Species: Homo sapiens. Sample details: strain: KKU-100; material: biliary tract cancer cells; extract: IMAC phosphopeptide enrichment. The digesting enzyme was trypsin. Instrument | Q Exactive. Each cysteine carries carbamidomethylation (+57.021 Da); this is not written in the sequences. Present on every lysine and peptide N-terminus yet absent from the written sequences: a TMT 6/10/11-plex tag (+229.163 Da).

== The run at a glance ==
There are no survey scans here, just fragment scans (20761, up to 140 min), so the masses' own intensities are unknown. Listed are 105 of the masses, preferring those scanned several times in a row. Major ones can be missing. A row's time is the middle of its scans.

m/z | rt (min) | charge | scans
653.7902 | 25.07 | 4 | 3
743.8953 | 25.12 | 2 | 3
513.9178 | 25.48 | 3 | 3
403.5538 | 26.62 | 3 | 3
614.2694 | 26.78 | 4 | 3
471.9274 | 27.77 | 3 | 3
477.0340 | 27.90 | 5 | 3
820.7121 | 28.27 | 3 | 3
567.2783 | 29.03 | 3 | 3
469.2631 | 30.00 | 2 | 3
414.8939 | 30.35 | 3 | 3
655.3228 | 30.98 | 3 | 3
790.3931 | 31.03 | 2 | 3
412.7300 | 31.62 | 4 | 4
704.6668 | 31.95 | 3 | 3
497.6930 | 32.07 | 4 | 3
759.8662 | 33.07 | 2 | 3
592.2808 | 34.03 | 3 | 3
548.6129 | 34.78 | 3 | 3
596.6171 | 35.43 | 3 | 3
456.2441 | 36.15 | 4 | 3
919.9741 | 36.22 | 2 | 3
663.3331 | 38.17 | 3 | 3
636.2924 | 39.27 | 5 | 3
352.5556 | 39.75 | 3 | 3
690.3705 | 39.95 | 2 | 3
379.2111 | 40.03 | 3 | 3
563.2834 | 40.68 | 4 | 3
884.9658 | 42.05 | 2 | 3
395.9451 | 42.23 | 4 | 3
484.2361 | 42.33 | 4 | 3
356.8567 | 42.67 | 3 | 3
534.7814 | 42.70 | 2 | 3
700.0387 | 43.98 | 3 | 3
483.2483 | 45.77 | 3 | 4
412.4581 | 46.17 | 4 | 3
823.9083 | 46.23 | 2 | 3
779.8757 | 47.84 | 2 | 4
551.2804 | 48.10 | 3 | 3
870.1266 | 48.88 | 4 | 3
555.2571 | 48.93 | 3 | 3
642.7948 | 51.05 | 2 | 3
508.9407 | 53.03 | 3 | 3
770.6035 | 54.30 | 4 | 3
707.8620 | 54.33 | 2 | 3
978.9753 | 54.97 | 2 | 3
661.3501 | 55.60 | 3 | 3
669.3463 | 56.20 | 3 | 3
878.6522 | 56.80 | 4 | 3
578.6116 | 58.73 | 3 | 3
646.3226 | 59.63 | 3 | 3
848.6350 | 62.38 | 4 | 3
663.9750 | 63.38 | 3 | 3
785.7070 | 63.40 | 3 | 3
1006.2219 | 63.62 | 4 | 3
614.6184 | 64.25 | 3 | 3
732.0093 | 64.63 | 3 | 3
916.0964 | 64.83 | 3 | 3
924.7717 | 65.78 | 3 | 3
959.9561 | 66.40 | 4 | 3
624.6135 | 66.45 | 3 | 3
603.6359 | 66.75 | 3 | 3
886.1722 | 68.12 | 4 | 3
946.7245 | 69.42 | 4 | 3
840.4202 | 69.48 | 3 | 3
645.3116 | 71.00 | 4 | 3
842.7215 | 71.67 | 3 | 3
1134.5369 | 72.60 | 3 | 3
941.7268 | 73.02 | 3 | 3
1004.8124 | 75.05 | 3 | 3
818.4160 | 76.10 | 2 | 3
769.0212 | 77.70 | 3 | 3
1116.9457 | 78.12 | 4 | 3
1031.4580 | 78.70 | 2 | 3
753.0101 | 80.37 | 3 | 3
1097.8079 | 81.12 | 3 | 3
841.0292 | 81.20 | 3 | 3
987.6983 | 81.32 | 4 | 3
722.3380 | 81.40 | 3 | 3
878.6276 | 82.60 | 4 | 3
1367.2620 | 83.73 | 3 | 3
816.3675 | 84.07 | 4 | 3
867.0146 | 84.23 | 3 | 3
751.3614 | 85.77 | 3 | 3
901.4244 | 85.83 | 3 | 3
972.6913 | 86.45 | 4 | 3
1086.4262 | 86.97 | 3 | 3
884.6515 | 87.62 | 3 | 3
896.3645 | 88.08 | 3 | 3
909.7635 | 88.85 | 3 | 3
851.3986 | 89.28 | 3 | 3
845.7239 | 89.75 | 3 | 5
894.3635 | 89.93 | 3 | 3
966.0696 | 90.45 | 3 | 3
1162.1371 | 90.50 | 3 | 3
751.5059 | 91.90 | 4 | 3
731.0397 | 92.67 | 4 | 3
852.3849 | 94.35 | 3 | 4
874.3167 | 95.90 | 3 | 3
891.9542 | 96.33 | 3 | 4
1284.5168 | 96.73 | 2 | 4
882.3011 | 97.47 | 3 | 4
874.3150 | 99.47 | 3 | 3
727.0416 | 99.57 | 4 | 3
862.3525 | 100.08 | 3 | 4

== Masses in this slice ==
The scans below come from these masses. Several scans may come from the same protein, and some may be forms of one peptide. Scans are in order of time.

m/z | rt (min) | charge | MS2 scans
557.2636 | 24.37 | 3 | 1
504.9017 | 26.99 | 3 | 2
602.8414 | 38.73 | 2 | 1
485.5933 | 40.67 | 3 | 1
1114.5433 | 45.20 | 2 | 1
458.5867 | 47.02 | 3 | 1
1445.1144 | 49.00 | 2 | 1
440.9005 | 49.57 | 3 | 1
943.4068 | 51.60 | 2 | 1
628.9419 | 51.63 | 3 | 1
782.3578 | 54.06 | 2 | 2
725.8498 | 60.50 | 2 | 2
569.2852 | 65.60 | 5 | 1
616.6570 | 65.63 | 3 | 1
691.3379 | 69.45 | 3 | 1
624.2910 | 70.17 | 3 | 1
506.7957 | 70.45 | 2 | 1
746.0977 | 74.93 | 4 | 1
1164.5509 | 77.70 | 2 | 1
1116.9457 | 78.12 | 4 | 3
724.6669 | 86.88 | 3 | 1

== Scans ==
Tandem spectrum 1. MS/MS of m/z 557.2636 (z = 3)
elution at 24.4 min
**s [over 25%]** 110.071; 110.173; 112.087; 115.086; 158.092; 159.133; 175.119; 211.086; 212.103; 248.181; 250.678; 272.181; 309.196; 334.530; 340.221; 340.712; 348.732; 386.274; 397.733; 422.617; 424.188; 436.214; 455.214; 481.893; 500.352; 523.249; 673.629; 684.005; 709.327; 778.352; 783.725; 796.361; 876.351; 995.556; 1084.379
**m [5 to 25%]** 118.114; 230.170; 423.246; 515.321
Peak annotations: y1 +R at 175.119, y4 +SSS at 436.214, y5 +S at 523.249, y6 +W at 709.327, b1 +R at 386.274, b3++ +RH at 340.221, b4++ +N[Deamidated] at 397.733, y1-NH3 at 158.092, y7-H3PO4 at 778.352, immonium H at 110.071, immonium R-NH3 at 112.087, whole tag at 230.170
Proposed peptides:
#1 RRHN[Deamidated]S[Phospho]WSSSSR - 90%

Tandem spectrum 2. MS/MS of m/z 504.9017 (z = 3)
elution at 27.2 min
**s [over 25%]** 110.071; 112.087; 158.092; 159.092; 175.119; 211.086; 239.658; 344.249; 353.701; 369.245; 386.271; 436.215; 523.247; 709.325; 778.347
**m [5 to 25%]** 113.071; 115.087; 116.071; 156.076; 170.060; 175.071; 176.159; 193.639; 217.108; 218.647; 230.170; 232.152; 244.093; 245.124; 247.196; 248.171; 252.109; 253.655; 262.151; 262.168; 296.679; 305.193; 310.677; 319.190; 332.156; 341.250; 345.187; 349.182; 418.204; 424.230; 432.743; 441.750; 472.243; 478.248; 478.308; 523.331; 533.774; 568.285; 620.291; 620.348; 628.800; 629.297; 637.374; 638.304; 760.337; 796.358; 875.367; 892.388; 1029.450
Against scan 1, the neutral mass is about 157.09 Da lighter. Recurring here: that scan's b1, y1, y4, y5 and y6. Moved by the same mass, divided by the ion's charge: that scan's b4++ to 319.190 (b3++ here).
Peak annotations: y1 +R at 175.119, y2 +S at 262.151, y3 +S at 349.182, y4 +S at 436.215, y5 +S at 523.247, y6 +W at 709.325, b1 +R at 386.271, b1++ at 193.639, b2 +H at 523.331, b2++ at 262.168, b3 +N at 637.374, b3++ at 319.190, y1-NH3 at 158.092, y2-NH3 at 245.124, y3-NH3 at 332.156, y4-H2O at 418.204, y7-H3PO4 at 778.347, y8-H3PO4 at 892.388, y9-H3PO4 at 1029.450, b2-NH3++ at 253.655, b3-NH3 at 620.348, b3-NH3++ at 310.677, b4-H3PO4++ at 353.701, b7-H3PO4++ at 533.774, parent-H3PO4+++ at 472.243, int(SS) at 175.071, int(HN) at 252.109, immonium H at 110.071, immonium R-NH3 at 112.087, immonium W at 159.092, whole tag at 230.170
Proposed peptides:
#1 RHNS[Phospho]WSSSSR - 99%

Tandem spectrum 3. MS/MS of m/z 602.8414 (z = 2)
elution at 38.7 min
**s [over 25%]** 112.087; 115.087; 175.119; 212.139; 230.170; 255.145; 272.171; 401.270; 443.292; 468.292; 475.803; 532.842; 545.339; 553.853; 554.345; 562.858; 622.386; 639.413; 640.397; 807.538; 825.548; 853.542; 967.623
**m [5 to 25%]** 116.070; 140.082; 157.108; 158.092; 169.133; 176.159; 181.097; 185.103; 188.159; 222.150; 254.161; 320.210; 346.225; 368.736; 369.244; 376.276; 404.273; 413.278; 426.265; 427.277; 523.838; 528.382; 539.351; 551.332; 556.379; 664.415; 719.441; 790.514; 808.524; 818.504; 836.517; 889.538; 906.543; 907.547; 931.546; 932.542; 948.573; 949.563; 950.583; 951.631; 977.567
Peak annotations: y1 +R at 175.119, y2 +P at 272.171, y4 +PV at 468.292, b2 +GR at 443.292, b3 +I at 556.379, y1-H2O at 157.108, y1-NH3 at 158.092, y2-H2O at 254.161, y2-NH3 at 255.145, y5-H3PO4 at 551.332, y6-H3PO4 at 664.415, b2-NH3 at 426.265, b3-NH3 at 539.351, b4-H3PO4 at 639.413, b4-H3PO4++ at 320.210, b5-H3PO4++ at 368.736, a3 at 528.382, parent-H3PO4++ at 553.853, immonium R-NH3 at 112.087, whole tag at 230.170
Proposed peptides:
#1 GRIT[Phospho]PVPR - 99%

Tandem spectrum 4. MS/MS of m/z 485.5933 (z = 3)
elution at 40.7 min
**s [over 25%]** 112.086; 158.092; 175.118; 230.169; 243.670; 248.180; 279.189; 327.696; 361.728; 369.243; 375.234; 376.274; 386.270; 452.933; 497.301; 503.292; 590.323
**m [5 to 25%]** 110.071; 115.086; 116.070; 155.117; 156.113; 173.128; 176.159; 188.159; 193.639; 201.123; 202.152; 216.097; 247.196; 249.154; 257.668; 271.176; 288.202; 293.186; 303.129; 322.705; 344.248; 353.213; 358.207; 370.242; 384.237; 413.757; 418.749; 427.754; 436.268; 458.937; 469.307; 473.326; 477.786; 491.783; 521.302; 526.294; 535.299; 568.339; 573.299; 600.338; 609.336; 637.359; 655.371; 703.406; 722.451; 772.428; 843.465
Peak annotations: y1 +R at 175.118, y2 +I at 288.202, y3 +S at 375.234, y4 +Q at 503.292, y5 +S at 590.323, y6 +L at 703.406, b1 +R at 386.270, b1++ at 193.639, b2++ +Q at 257.668, b3++ +A at 293.186, y1-NH3 at 158.092, y2-NH3 at 271.176, y3-NH3 at 358.207, y5-NH3 at 573.299, y7-H3PO4 at 772.428, y8-H3PO4 at 843.465, b2-NH3 at 497.301, b2-NH3++ at 249.154, b3-NH3 at 568.339, b4-H3PO4++ at 327.696, b5-H3PO4++ at 384.237, b6-H3PO4++ at 427.754, b7-H3PO4++ at 491.783, b8-H3PO4++ at 535.299, parent-H3PO4+++ at 452.933, int(LS-CO) at 173.128, int(LS) at 201.123, int(SQ) at 216.097, int(SQS) at 303.129, immonium R-NH3 at 112.086, whole tag at 230.169
Proposed peptides:
#1 RQAS[Phospho]LSQSIR - 99%

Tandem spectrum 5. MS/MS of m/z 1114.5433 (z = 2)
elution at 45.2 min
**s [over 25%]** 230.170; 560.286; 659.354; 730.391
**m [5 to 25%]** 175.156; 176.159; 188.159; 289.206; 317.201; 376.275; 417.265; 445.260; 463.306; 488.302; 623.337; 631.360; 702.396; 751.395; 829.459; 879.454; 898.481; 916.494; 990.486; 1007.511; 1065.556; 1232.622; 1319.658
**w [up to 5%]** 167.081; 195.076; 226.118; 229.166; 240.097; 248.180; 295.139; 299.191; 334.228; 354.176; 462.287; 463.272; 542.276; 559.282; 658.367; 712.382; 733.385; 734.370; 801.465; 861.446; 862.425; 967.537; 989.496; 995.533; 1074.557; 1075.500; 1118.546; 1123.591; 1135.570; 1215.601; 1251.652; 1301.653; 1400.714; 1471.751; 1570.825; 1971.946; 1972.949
Peak annotations: y1 +K at 376.275, y2 +S at 463.306, y3 +C at 623.337, y4 +Q at 751.395, y5 +Q at 879.454, y6 +Q at 1007.511, y7 +Q at 1135.570, y8 +P at 1232.622, b1 +S at 317.201, b2 +Q at 445.260, b3 +D at 560.286, b4 +V at 659.354, b5 +A at 730.391, b6 +V at 829.459, y4-H2O at 733.385, y4-NH3 at 734.370, y5-H2O at 861.446, y5-NH3 at 862.425, y6-H2O at 989.496, y6-NH3 at 990.486, y7-NH3 at 1118.546, y7-H2O++ at 559.282, y8-NH3 at 1215.601, y9-H3PO4 at 1301.653, y10-H3PO4 at 1400.714, y11-H3PO4 at 1471.751, y12-H3PO4 at 1570.825, b3-H2O at 542.276, b5-H2O at 712.382, b7-H3PO4 at 898.481, b8-H3PO4 at 995.533, b8-H2O at 1075.500, b9-H3PO4 at 1123.591, b10-H3PO4 at 1251.652, a1 at 289.206, a2 at 417.265, a4 at 631.360, a5 at 702.396, a6 at 801.465, parent-H3PO4++ at 1065.556, int(PQ) at 226.118, int(PQQ) at 354.176, whole tag at 230.170
Proposed peptides:
#1 SQDVAVS[Phospho]PQQQQCSK - 99%

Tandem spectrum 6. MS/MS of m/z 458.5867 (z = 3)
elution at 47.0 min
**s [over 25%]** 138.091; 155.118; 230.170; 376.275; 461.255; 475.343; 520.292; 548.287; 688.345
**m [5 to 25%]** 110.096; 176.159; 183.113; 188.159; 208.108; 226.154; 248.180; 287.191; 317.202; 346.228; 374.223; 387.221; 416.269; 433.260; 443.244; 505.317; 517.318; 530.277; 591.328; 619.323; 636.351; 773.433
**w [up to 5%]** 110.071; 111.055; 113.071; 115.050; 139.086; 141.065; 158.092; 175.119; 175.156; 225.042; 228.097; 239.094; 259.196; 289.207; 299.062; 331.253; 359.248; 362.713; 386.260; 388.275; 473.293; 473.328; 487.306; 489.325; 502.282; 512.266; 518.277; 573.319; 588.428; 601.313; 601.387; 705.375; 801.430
Peak annotations: y1 +K at 376.275, y2 +V at 475.343, y3 +I at 588.428, b1 +G at 287.191, b2 +S at 374.223, b3 +S at 461.255, b4 +S at 548.287, b5 +A at 619.323, y1-NH3 at 359.248, b3-H2O at 443.244, b4-H2O at 530.277, b5-H2O at 601.313, b6-H3PO4 at 688.345, b7-H3PO4 at 801.430, a1 at 259.196, a2 at 346.228, a3 at 433.260, a4 at 520.292, a5 at 591.328, whole tag at 230.170
Proposed peptides:
#1 GSSSAS[Phospho]IVK - 99%

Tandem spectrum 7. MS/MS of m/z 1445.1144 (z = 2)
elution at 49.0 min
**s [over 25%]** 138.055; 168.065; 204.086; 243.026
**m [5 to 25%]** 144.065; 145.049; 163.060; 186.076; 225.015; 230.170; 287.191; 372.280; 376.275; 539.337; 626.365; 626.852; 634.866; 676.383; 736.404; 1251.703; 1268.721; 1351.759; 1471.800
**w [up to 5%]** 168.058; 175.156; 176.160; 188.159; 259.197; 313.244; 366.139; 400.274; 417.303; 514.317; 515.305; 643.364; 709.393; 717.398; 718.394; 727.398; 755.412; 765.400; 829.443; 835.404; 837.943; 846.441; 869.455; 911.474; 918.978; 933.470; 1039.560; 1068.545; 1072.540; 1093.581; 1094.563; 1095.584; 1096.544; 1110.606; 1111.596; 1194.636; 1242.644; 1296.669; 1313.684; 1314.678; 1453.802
Peak annotations: -
Proposed peptides: no reliable match

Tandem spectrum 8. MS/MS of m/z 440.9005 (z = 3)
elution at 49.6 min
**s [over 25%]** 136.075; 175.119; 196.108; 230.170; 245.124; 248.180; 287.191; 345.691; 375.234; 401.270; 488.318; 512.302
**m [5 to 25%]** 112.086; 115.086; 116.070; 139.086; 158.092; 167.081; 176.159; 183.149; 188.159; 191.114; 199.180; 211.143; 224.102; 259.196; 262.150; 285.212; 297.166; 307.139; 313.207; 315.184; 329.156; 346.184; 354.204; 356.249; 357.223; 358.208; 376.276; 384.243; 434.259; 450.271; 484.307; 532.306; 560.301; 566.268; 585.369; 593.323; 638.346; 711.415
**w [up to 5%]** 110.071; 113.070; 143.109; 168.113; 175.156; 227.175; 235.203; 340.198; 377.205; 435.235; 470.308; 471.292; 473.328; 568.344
Peak annotations: y1 +R at 175.119, y2 +S at 262.150, y3 +L at 375.234, y4 +L at 488.318, y5 +P at 585.369, b1 +G at 287.191, b2 +P at 384.243, b3 +Q at 512.302, y1-NH3 at 158.092, y2-NH3 at 245.124, y3-H2O at 357.223, y3-NH3 at 358.208, y4-H2O at 470.308, y4-NH3 at 471.292, y5-NH3 at 568.344, y7-H3PO4 at 711.415, b5-H3PO4 at 638.346, a1 at 259.196, a2 at 356.249, a3 at 484.307, int(PL-CO) at 183.149, int(LL-CO) at 199.180, int(PL) at 211.143, int(LL) at 227.175, immonium R-NH3 at 112.086, whole tag at 230.170
Proposed peptides:
#1 GPQGS[Phospho]PLLSR - 99%

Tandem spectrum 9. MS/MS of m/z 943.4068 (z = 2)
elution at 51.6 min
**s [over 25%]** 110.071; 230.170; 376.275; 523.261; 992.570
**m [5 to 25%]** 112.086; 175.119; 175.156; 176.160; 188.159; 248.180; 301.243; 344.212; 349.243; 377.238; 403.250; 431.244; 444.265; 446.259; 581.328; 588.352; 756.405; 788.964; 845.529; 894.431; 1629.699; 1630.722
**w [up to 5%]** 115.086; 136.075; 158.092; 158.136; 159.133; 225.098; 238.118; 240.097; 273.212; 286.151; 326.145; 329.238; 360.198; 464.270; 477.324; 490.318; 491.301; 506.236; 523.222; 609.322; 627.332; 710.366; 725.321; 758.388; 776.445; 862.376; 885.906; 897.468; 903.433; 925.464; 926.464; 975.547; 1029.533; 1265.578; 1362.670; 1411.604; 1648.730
Peak annotations: y1 +R at 175.119, y3 +GQ at 360.198, y4 +Y at 523.261, y6 +SD at 725.321, y7 +H at 862.376, b1 +F at 377.238, b2 +S at 464.270, b3 +Y at 627.332, y1-NH3 at 158.092, y2-NH3 at 286.151, y4-NH3 at 506.236, b2-H2O at 446.259, b3-H2O at 609.322, b4-H3PO4 at 710.366, b6-H3PO4 at 925.464, a1 at 349.243, immonium H at 110.071, immonium R-NH3 at 112.086, immonium Y at 136.075, whole tag at 230.170, b6-H3PO4 isotope at 926.464
Proposed peptides:
#1 FSYT[Phospho]SQHSDYGQR at M+1 - 70%
#2 FSYTS[Phospho]QHSDYGQR at M+1 - 25%
Localization is not certain.

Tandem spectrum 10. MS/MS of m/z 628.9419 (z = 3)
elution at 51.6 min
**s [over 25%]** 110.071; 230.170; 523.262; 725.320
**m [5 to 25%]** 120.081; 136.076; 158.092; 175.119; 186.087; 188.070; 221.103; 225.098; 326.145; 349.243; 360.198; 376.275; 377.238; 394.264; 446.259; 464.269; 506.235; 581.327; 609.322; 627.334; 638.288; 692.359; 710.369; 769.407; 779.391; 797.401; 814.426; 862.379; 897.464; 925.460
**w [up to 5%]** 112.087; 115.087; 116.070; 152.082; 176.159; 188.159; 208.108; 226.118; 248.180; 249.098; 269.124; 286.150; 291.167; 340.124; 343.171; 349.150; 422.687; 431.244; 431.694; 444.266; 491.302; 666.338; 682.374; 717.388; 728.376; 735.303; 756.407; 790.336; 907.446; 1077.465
Peak annotations: y1 +R at 175.119, y3 +GQ at 360.198, y4 +Y at 523.262, y5 +D at 638.288, y6 +S at 725.320, y7 +H at 862.379, y7++ at 431.694, y9 +SQ at 1077.465, b1 +F at 377.238, b2 +S at 464.269, b3 +Y at 627.334, y1-NH3 at 158.092, y2-NH3 at 286.150, y3-NH3 at 343.171, y4-NH3 at 506.235, y7-H2O++ at 422.687, b2-H2O at 446.259, b3-H2O at 609.322, b4-H3PO4 at 710.369, b4-H2O at 790.336, b5-H3PO4 at 797.401, b6-H3PO4 at 925.460, a1 at 349.243, int(GQ) at 186.087, int(HS) at 225.098, int(HSD) at 340.124, int(YGQ) at 349.150, immonium H at 110.071, immonium R-NH3 at 112.087, immonium F at 120.081, immonium Y at 136.076, whole tag at 230.170
Proposed peptides:
#1 FSYT[Phospho]SQHSDYGQR - 60%
#2 FSYTS[Phospho]QHSDYGQR - 30%
#3 FS[Phospho]YTSQHSDYGQR - 10%
Localization is not certain.

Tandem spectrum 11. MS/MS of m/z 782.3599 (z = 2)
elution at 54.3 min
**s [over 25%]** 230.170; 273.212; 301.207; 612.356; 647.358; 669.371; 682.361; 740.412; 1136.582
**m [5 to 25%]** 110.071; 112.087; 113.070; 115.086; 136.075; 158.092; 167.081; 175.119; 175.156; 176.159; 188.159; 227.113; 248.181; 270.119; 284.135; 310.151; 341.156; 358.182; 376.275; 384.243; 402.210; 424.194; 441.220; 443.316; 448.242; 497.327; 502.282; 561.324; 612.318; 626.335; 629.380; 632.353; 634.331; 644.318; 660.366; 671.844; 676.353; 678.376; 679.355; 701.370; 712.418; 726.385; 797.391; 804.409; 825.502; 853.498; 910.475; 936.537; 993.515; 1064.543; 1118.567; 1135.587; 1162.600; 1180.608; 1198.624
Peak annotations: y1 +R at 175.119, b1 +A at 301.207, b2 +M[Oxidation] at 448.242, b3 +L at 561.324, b4 +D at 676.353, b5 +Q at 804.409, y1-NH3 at 158.092, y4-H3PO4 at 402.210, b2-CH4SO at 384.243, b3-CH4SO at 497.327, b4-CH4SO at 612.356, b5-CH4SO at 740.412, b6-CH4SO at 853.498, a1 at 273.212, immonium R-NH3 at 112.087, whole tag at 230.170
Proposed peptides:
#1 AM[Oxidation]LDQLM[Oxidation]GTS[Phospho]R - 60%
#2 AM[Oxidation]LDQLM[Oxidation]GT[Phospho]SR - 30%
Localization is not certain.

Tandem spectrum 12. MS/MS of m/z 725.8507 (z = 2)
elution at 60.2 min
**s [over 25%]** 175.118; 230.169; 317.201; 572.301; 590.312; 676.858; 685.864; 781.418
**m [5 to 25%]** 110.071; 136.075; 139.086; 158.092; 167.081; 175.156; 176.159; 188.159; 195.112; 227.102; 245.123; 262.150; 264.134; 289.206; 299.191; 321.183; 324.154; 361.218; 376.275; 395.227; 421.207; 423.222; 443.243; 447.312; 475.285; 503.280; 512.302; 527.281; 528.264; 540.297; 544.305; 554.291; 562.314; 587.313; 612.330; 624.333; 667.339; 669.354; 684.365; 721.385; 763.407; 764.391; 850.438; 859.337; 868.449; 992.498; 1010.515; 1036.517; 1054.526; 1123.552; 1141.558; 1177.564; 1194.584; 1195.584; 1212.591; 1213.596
Peak annotations: y1 +R at 175.118, y2 +S at 262.150, y3 +V at 361.218, y5 +PE at 587.313, y6 +P at 684.365, y7 +P at 781.418, b1 +S at 317.201, b2 +W at 503.280, y1-NH3 at 158.092, y2-NH3 at 245.123, y6-NH3 at 667.339, y7-H2O at 763.407, y7-NH3 at 764.391, y8-H3PO4 at 850.438, y9-H3PO4 at 1036.517, b3-H3PO4 at 572.301, b4-H3PO4 at 669.354, b7-H3PO4 at 992.498, a1 at 289.206, a2 at 475.285, parent-H3PO4++ at 676.858, int(PP) at 195.112, int(PE) at 227.102, int(PPE) at 324.154, int(PPPE) at 421.207, int(PPEV) at 423.222, whole tag at 230.169
Proposed peptides:
#1 SWS[Phospho]PPPEVSR - 99%

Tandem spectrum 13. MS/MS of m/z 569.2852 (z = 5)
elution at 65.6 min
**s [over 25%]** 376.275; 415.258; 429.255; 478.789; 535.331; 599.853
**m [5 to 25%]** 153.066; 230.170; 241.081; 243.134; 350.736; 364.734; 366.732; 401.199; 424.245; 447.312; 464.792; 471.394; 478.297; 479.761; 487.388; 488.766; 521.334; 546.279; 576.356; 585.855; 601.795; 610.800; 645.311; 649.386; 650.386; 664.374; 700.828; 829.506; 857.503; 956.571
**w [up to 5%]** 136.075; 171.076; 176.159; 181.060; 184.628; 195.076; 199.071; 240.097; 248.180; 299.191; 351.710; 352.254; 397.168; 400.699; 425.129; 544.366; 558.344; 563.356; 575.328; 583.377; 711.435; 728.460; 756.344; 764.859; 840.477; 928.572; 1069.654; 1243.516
Peak annotations: y1 +K at 376.275, y2 +A at 447.312, y3 +E at 576.356, y4++ +R at 366.732, y5++ +D at 424.245, y6++ +E at 488.766, y7++ +D at 546.279, y8++ +E at 610.800, b4 at 728.460, b4++ at 364.734, b5 +E at 857.503, b5++ at 429.255, b6 +V at 956.571, b6++ at 478.789, b7 +L at 1069.654, b7++ at 535.331, b8++ +E at 599.853, b9++ +E at 664.374, b16+++ at 756.344, y3-H2O at 558.344, y6-H2O++ at 479.761, y8-H2O++ at 601.795, y9-H3PO4++ at 645.311, b3-NH3 at 583.377, b4-NH3 at 711.435, b5-NH3 at 840.477, a5 at 829.506, a6 at 928.572, int(LE) at 243.134, whole tag at 230.170
Proposed peptides:
#1 RTIQEVLEEQS[Phospho]EDEDREAK - 99%

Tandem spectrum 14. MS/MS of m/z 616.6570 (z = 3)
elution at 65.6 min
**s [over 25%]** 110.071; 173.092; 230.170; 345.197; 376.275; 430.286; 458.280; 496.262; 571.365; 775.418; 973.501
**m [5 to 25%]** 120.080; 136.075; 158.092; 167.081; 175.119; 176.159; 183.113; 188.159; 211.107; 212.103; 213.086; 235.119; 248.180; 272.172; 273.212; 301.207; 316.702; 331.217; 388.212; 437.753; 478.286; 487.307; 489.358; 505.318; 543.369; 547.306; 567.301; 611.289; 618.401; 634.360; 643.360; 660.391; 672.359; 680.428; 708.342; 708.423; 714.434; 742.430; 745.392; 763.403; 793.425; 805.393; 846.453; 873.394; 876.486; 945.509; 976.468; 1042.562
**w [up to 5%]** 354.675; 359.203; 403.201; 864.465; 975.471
Peak annotations: y1 +K at 376.275, y2 +E at 505.318, y3 +E at 634.360, y4 +E at 763.403, y5 +L at 876.486, b1 +D at 345.197, b2 +L at 458.280, b3 +L at 571.365, b4 +H at 708.423, y2-H2O at 487.307, y4-H2O at 745.392, y6-H3PO4 at 945.509, y7-H3PO4 at 1042.562, b6-H3PO4++ at 437.753, a2 at 430.286, a3 at 543.369, a4 at 680.428, int(HP) at 235.119, immonium H at 110.071, whole tag at 230.170
Proposed peptides:
#1 DLLHPS[Phospho]LEEEK - 99%

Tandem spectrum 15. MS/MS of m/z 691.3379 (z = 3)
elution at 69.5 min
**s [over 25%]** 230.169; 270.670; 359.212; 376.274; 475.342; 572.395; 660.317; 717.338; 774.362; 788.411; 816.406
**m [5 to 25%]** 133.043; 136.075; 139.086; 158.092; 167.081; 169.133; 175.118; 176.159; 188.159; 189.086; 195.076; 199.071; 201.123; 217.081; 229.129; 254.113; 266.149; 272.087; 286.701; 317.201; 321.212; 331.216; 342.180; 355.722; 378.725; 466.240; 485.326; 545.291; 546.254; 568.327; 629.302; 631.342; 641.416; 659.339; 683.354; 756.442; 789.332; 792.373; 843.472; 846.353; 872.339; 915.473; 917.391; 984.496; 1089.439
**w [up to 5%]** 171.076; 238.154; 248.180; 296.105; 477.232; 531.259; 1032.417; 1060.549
Peak annotations: y1 +K at 376.274, y2 +V at 475.342, y3 +P at 572.395, y3++ at 286.701, b1 +E at 359.212, b2 +W at 545.291, b3 +N[Deamidated] at 660.317, b4 +G at 717.338, b5 +V at 816.406, b6 +V at 915.473, y4-H2O at 641.416, y4-H2O++ at 321.212, y5-H2O at 756.442, y5-H2O++ at 378.725, y6-H2O at 843.472, b7-H3PO4 at 984.496, a1 at 331.216, a5 at 788.411, int(ES-CO) at 189.086, int(ES-H2O) at 199.071, int(ES) at 217.081, whole tag at 230.169
Proposed peptides:
#1 EWN[Deamidated]GVVS[Phospho]ESDSPVK - 45%
#2 something unlisted - 55%

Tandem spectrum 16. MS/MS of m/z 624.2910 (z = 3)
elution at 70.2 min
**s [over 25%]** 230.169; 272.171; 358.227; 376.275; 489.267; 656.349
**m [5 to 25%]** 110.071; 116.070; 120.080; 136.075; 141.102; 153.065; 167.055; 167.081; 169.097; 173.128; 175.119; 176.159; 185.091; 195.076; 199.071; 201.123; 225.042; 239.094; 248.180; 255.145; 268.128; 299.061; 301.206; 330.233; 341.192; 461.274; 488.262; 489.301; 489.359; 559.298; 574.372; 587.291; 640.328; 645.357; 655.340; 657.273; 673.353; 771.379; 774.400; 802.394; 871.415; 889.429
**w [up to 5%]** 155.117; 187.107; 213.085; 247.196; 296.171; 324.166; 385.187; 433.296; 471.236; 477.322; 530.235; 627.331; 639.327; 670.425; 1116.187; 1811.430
Peak annotations: y1 +R at 175.119, y2 +P at 272.171, y5 +AFS[Phospho] at 657.273, b1 +Q at 358.227, b2 +M at 489.267, b4 +PS at 673.353, b5 +E at 802.394, b6 +S at 889.429, y2-NH3 at 255.145, y3-H3PO4 at 341.192, y4-H3PO4 at 488.262, y5-H3PO4 at 559.298, y6-H3PO4 at 656.349, y7-H3PO4 at 771.379, b4-H2O at 655.340, b6-H2O at 871.415, a1 at 330.233, a2 at 461.274, a4 at 645.357, a5 at 774.400, int(PA-CO) at 141.102, int(PS-H2O) at 167.081, int(PA) at 169.097, int(SL-CO) at 173.128, int(PS) at 185.091, int(SL) at 201.123, int(DP) at 213.085, immonium F at 120.080, whole tag at 230.169
Proposed peptides:
#1 QMPSESLDPAFS[Phospho]PR - 99%

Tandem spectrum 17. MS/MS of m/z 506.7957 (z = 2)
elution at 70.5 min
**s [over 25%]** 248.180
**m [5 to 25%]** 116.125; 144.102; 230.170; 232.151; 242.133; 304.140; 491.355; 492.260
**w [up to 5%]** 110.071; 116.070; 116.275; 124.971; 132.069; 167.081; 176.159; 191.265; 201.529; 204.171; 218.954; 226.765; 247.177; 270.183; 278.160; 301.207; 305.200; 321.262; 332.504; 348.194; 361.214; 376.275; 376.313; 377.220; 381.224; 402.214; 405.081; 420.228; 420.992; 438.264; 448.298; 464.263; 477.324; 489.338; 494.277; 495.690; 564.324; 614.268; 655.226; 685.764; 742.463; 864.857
Peak annotations: -
Proposed peptides: not identified

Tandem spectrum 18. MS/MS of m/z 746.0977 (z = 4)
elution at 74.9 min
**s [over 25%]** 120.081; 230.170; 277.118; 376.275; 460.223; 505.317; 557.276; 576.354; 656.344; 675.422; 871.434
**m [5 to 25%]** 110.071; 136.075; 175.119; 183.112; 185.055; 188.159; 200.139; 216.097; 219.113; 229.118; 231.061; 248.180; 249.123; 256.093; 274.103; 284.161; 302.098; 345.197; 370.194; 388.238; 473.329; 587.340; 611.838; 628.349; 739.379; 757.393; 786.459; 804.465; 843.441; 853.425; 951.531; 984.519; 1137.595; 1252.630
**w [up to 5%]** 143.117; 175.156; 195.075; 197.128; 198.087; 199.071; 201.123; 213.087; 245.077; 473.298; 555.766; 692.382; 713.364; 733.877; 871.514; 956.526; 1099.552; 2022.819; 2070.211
Peak annotations: -
Proposed peptides: unknown

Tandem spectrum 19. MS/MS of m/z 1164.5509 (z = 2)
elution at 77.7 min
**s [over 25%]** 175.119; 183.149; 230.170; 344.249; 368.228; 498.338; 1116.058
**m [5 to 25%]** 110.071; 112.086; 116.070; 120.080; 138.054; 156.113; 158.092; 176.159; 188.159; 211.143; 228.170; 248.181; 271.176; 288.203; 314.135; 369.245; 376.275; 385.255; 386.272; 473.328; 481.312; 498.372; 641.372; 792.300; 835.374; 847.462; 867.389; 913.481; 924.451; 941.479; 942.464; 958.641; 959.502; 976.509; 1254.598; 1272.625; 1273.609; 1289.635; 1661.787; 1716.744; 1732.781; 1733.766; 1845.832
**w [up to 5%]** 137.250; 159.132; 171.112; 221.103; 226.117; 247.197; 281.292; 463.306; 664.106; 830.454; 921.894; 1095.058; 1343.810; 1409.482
Peak annotations: y1 +R at 175.119, y2 +L at 288.203, y3 +P at 385.255, y4 +L at 498.338, y7 +FSD at 847.462, y8 +E at 976.509, y11 +PTD at 1289.635, b1 +R at 386.272, y1-NH3 at 158.092, y2-NH3 at 271.176, y3-NH3 at 368.228, y4-NH3 at 481.312, b3-H3PO4 at 641.372, b6-H3PO4 at 941.479, b9-H3PO4 at 1254.598, b13-H3PO4 at 1732.781, int(LP-CO) at 183.149, int(LP) at 211.143, int(PTD) at 314.135, immonium R-NH3 at 112.086, immonium F at 120.080, whole tag at 230.170
Proposed peptides:
#1 RWS[Phospho]GNEPTDEFSDLPLR - 70%
#2 RWSGNEPT[Phospho]DEFSDLPLR - 25%
Localization is not certain.

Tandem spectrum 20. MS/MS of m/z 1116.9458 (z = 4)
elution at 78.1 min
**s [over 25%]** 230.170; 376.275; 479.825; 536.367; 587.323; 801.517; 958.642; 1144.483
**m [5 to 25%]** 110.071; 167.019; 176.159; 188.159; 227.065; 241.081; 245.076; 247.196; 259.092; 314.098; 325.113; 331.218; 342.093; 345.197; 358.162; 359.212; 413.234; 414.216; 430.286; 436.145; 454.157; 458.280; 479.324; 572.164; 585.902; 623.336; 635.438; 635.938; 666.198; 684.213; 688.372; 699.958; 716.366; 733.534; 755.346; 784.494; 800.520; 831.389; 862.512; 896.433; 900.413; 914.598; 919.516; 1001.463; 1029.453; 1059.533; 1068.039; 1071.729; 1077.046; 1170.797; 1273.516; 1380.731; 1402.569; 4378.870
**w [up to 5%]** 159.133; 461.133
Peak annotations: -
Proposed peptides: no peptide assigned

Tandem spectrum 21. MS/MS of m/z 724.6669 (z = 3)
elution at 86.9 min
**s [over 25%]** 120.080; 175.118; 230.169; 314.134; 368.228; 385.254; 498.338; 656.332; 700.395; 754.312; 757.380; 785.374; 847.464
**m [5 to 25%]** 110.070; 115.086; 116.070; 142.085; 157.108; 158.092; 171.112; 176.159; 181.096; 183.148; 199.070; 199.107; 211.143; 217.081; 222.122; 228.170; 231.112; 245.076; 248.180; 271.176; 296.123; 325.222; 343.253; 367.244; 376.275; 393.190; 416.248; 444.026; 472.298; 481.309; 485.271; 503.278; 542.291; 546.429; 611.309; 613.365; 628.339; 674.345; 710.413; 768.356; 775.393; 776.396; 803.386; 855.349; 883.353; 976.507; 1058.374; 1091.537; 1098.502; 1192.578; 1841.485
Peak annotations: y1 +R at 175.118, y3 +PL at 385.254, y4 +L at 498.338, y5 +D at 613.365, y6 +S at 700.395, y7 +F at 847.464, y8 +E at 976.507, y9 +D at 1091.537, y10 +T at 1192.578, b1 +W at 416.248, b4 +S[Phospho]GN at 754.312, b5 +E at 883.353, y1-H2O at 157.108, y1-NH3 at 158.092, y2-NH3 at 271.176, y3-H2O at 367.244, y3-NH3 at 368.228, y4-NH3 at 481.309, b2-H3PO4 at 485.271, b3-H3PO4 at 542.291, b4-H3PO4 at 656.332, b5-H3PO4 at 785.374, b8-H3PO4 at 1098.502, int(PT-CO) at 171.112, int(PT-H2O) at 181.096, int(LP-CO) at 183.148, int(TD-H2O) at 199.070, int(PT) at 199.107, int(LP) at 211.143, int(TD) at 217.081, int(DE) at 245.076, int(PTD-H2O) at 296.123, int(PTD) at 314.134, immonium F at 120.080, whole tag at 230.169
Proposed peptides:
#1 WS[Phospho]GNEPTDEFSDLPLR - 99%

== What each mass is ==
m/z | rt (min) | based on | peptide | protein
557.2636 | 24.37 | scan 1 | RRHN[Deamidated]S[Phospho]WSSSSR | EDC3
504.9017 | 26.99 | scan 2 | RHNS[Phospho]WSSSSR | EDC3
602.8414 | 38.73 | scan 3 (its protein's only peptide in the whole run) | GRIT[Phospho]PVPR | KANSL2 (rests on one peptide)
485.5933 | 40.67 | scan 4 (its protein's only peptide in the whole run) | RQAS[Phospho]LSQSIR | RHBDF2 (rests on one peptide)
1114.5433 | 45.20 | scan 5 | SQDVAVS[Phospho]PQQQQCSK | EDC3
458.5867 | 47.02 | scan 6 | GSSSAS[Phospho]IVK | DSG2
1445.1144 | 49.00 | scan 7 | no label | -
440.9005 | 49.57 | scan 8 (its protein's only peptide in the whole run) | GPQGS[Phospho]PLLSR | CEP192 (rests on one peptide)
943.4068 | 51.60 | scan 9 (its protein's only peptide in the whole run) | FSYT[Phospho]SQHSDYGQR at M+1 (site uncertain) | KIRREL1 (rests on one peptide)
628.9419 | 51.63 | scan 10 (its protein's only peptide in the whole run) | FSYT[Phospho]SQHSDYGQR (site uncertain) | KIRREL1 (rests on one peptide)
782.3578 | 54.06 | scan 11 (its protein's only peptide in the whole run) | AM[Oxidation]LDQLM[Oxidation]GTS[Phospho]R (site uncertain) | LUC7L2 (rests on one peptide)
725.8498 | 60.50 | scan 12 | SWS[Phospho]PPPEVSR | ACSS2
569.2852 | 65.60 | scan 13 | RTIQEVLEEQS[Phospho]EDEDREAK | LIG1
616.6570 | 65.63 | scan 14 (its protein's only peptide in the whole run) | DLLHPS[Phospho]LEEEK | RPS27L (rests on one peptide)
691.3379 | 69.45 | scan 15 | EWN[Deamidated]GVVS[Phospho]ESDSPVK (only a guess) | LIG1, if the peptide is right
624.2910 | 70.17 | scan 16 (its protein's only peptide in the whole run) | QMPSESLDPAFS[Phospho]PR | ABRAXAS2 (rests on one peptide)
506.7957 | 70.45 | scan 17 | no label | -
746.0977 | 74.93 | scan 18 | no label | -
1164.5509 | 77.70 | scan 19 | RWS[Phospho]GNEPTDEFSDLPLR (site uncertain) | LRCH3
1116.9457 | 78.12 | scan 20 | no label | -
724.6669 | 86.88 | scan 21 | WS[Phospho]GNEPTDEFSDLPLR | LRCH3

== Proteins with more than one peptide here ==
- Scans 1, 2 and 5: 3 peptides of Enhancer of mRNA-decapping protein 3 (EDC3, Q96F86). These scans cover residues 125-139 and 157-167 of its 508 residues.
- Scans 19 and 21: 2 peptides of DISP complex protein LRCH3 (LRCH3, Q96II8). These scans cover residues 322-338 of its 777 residues.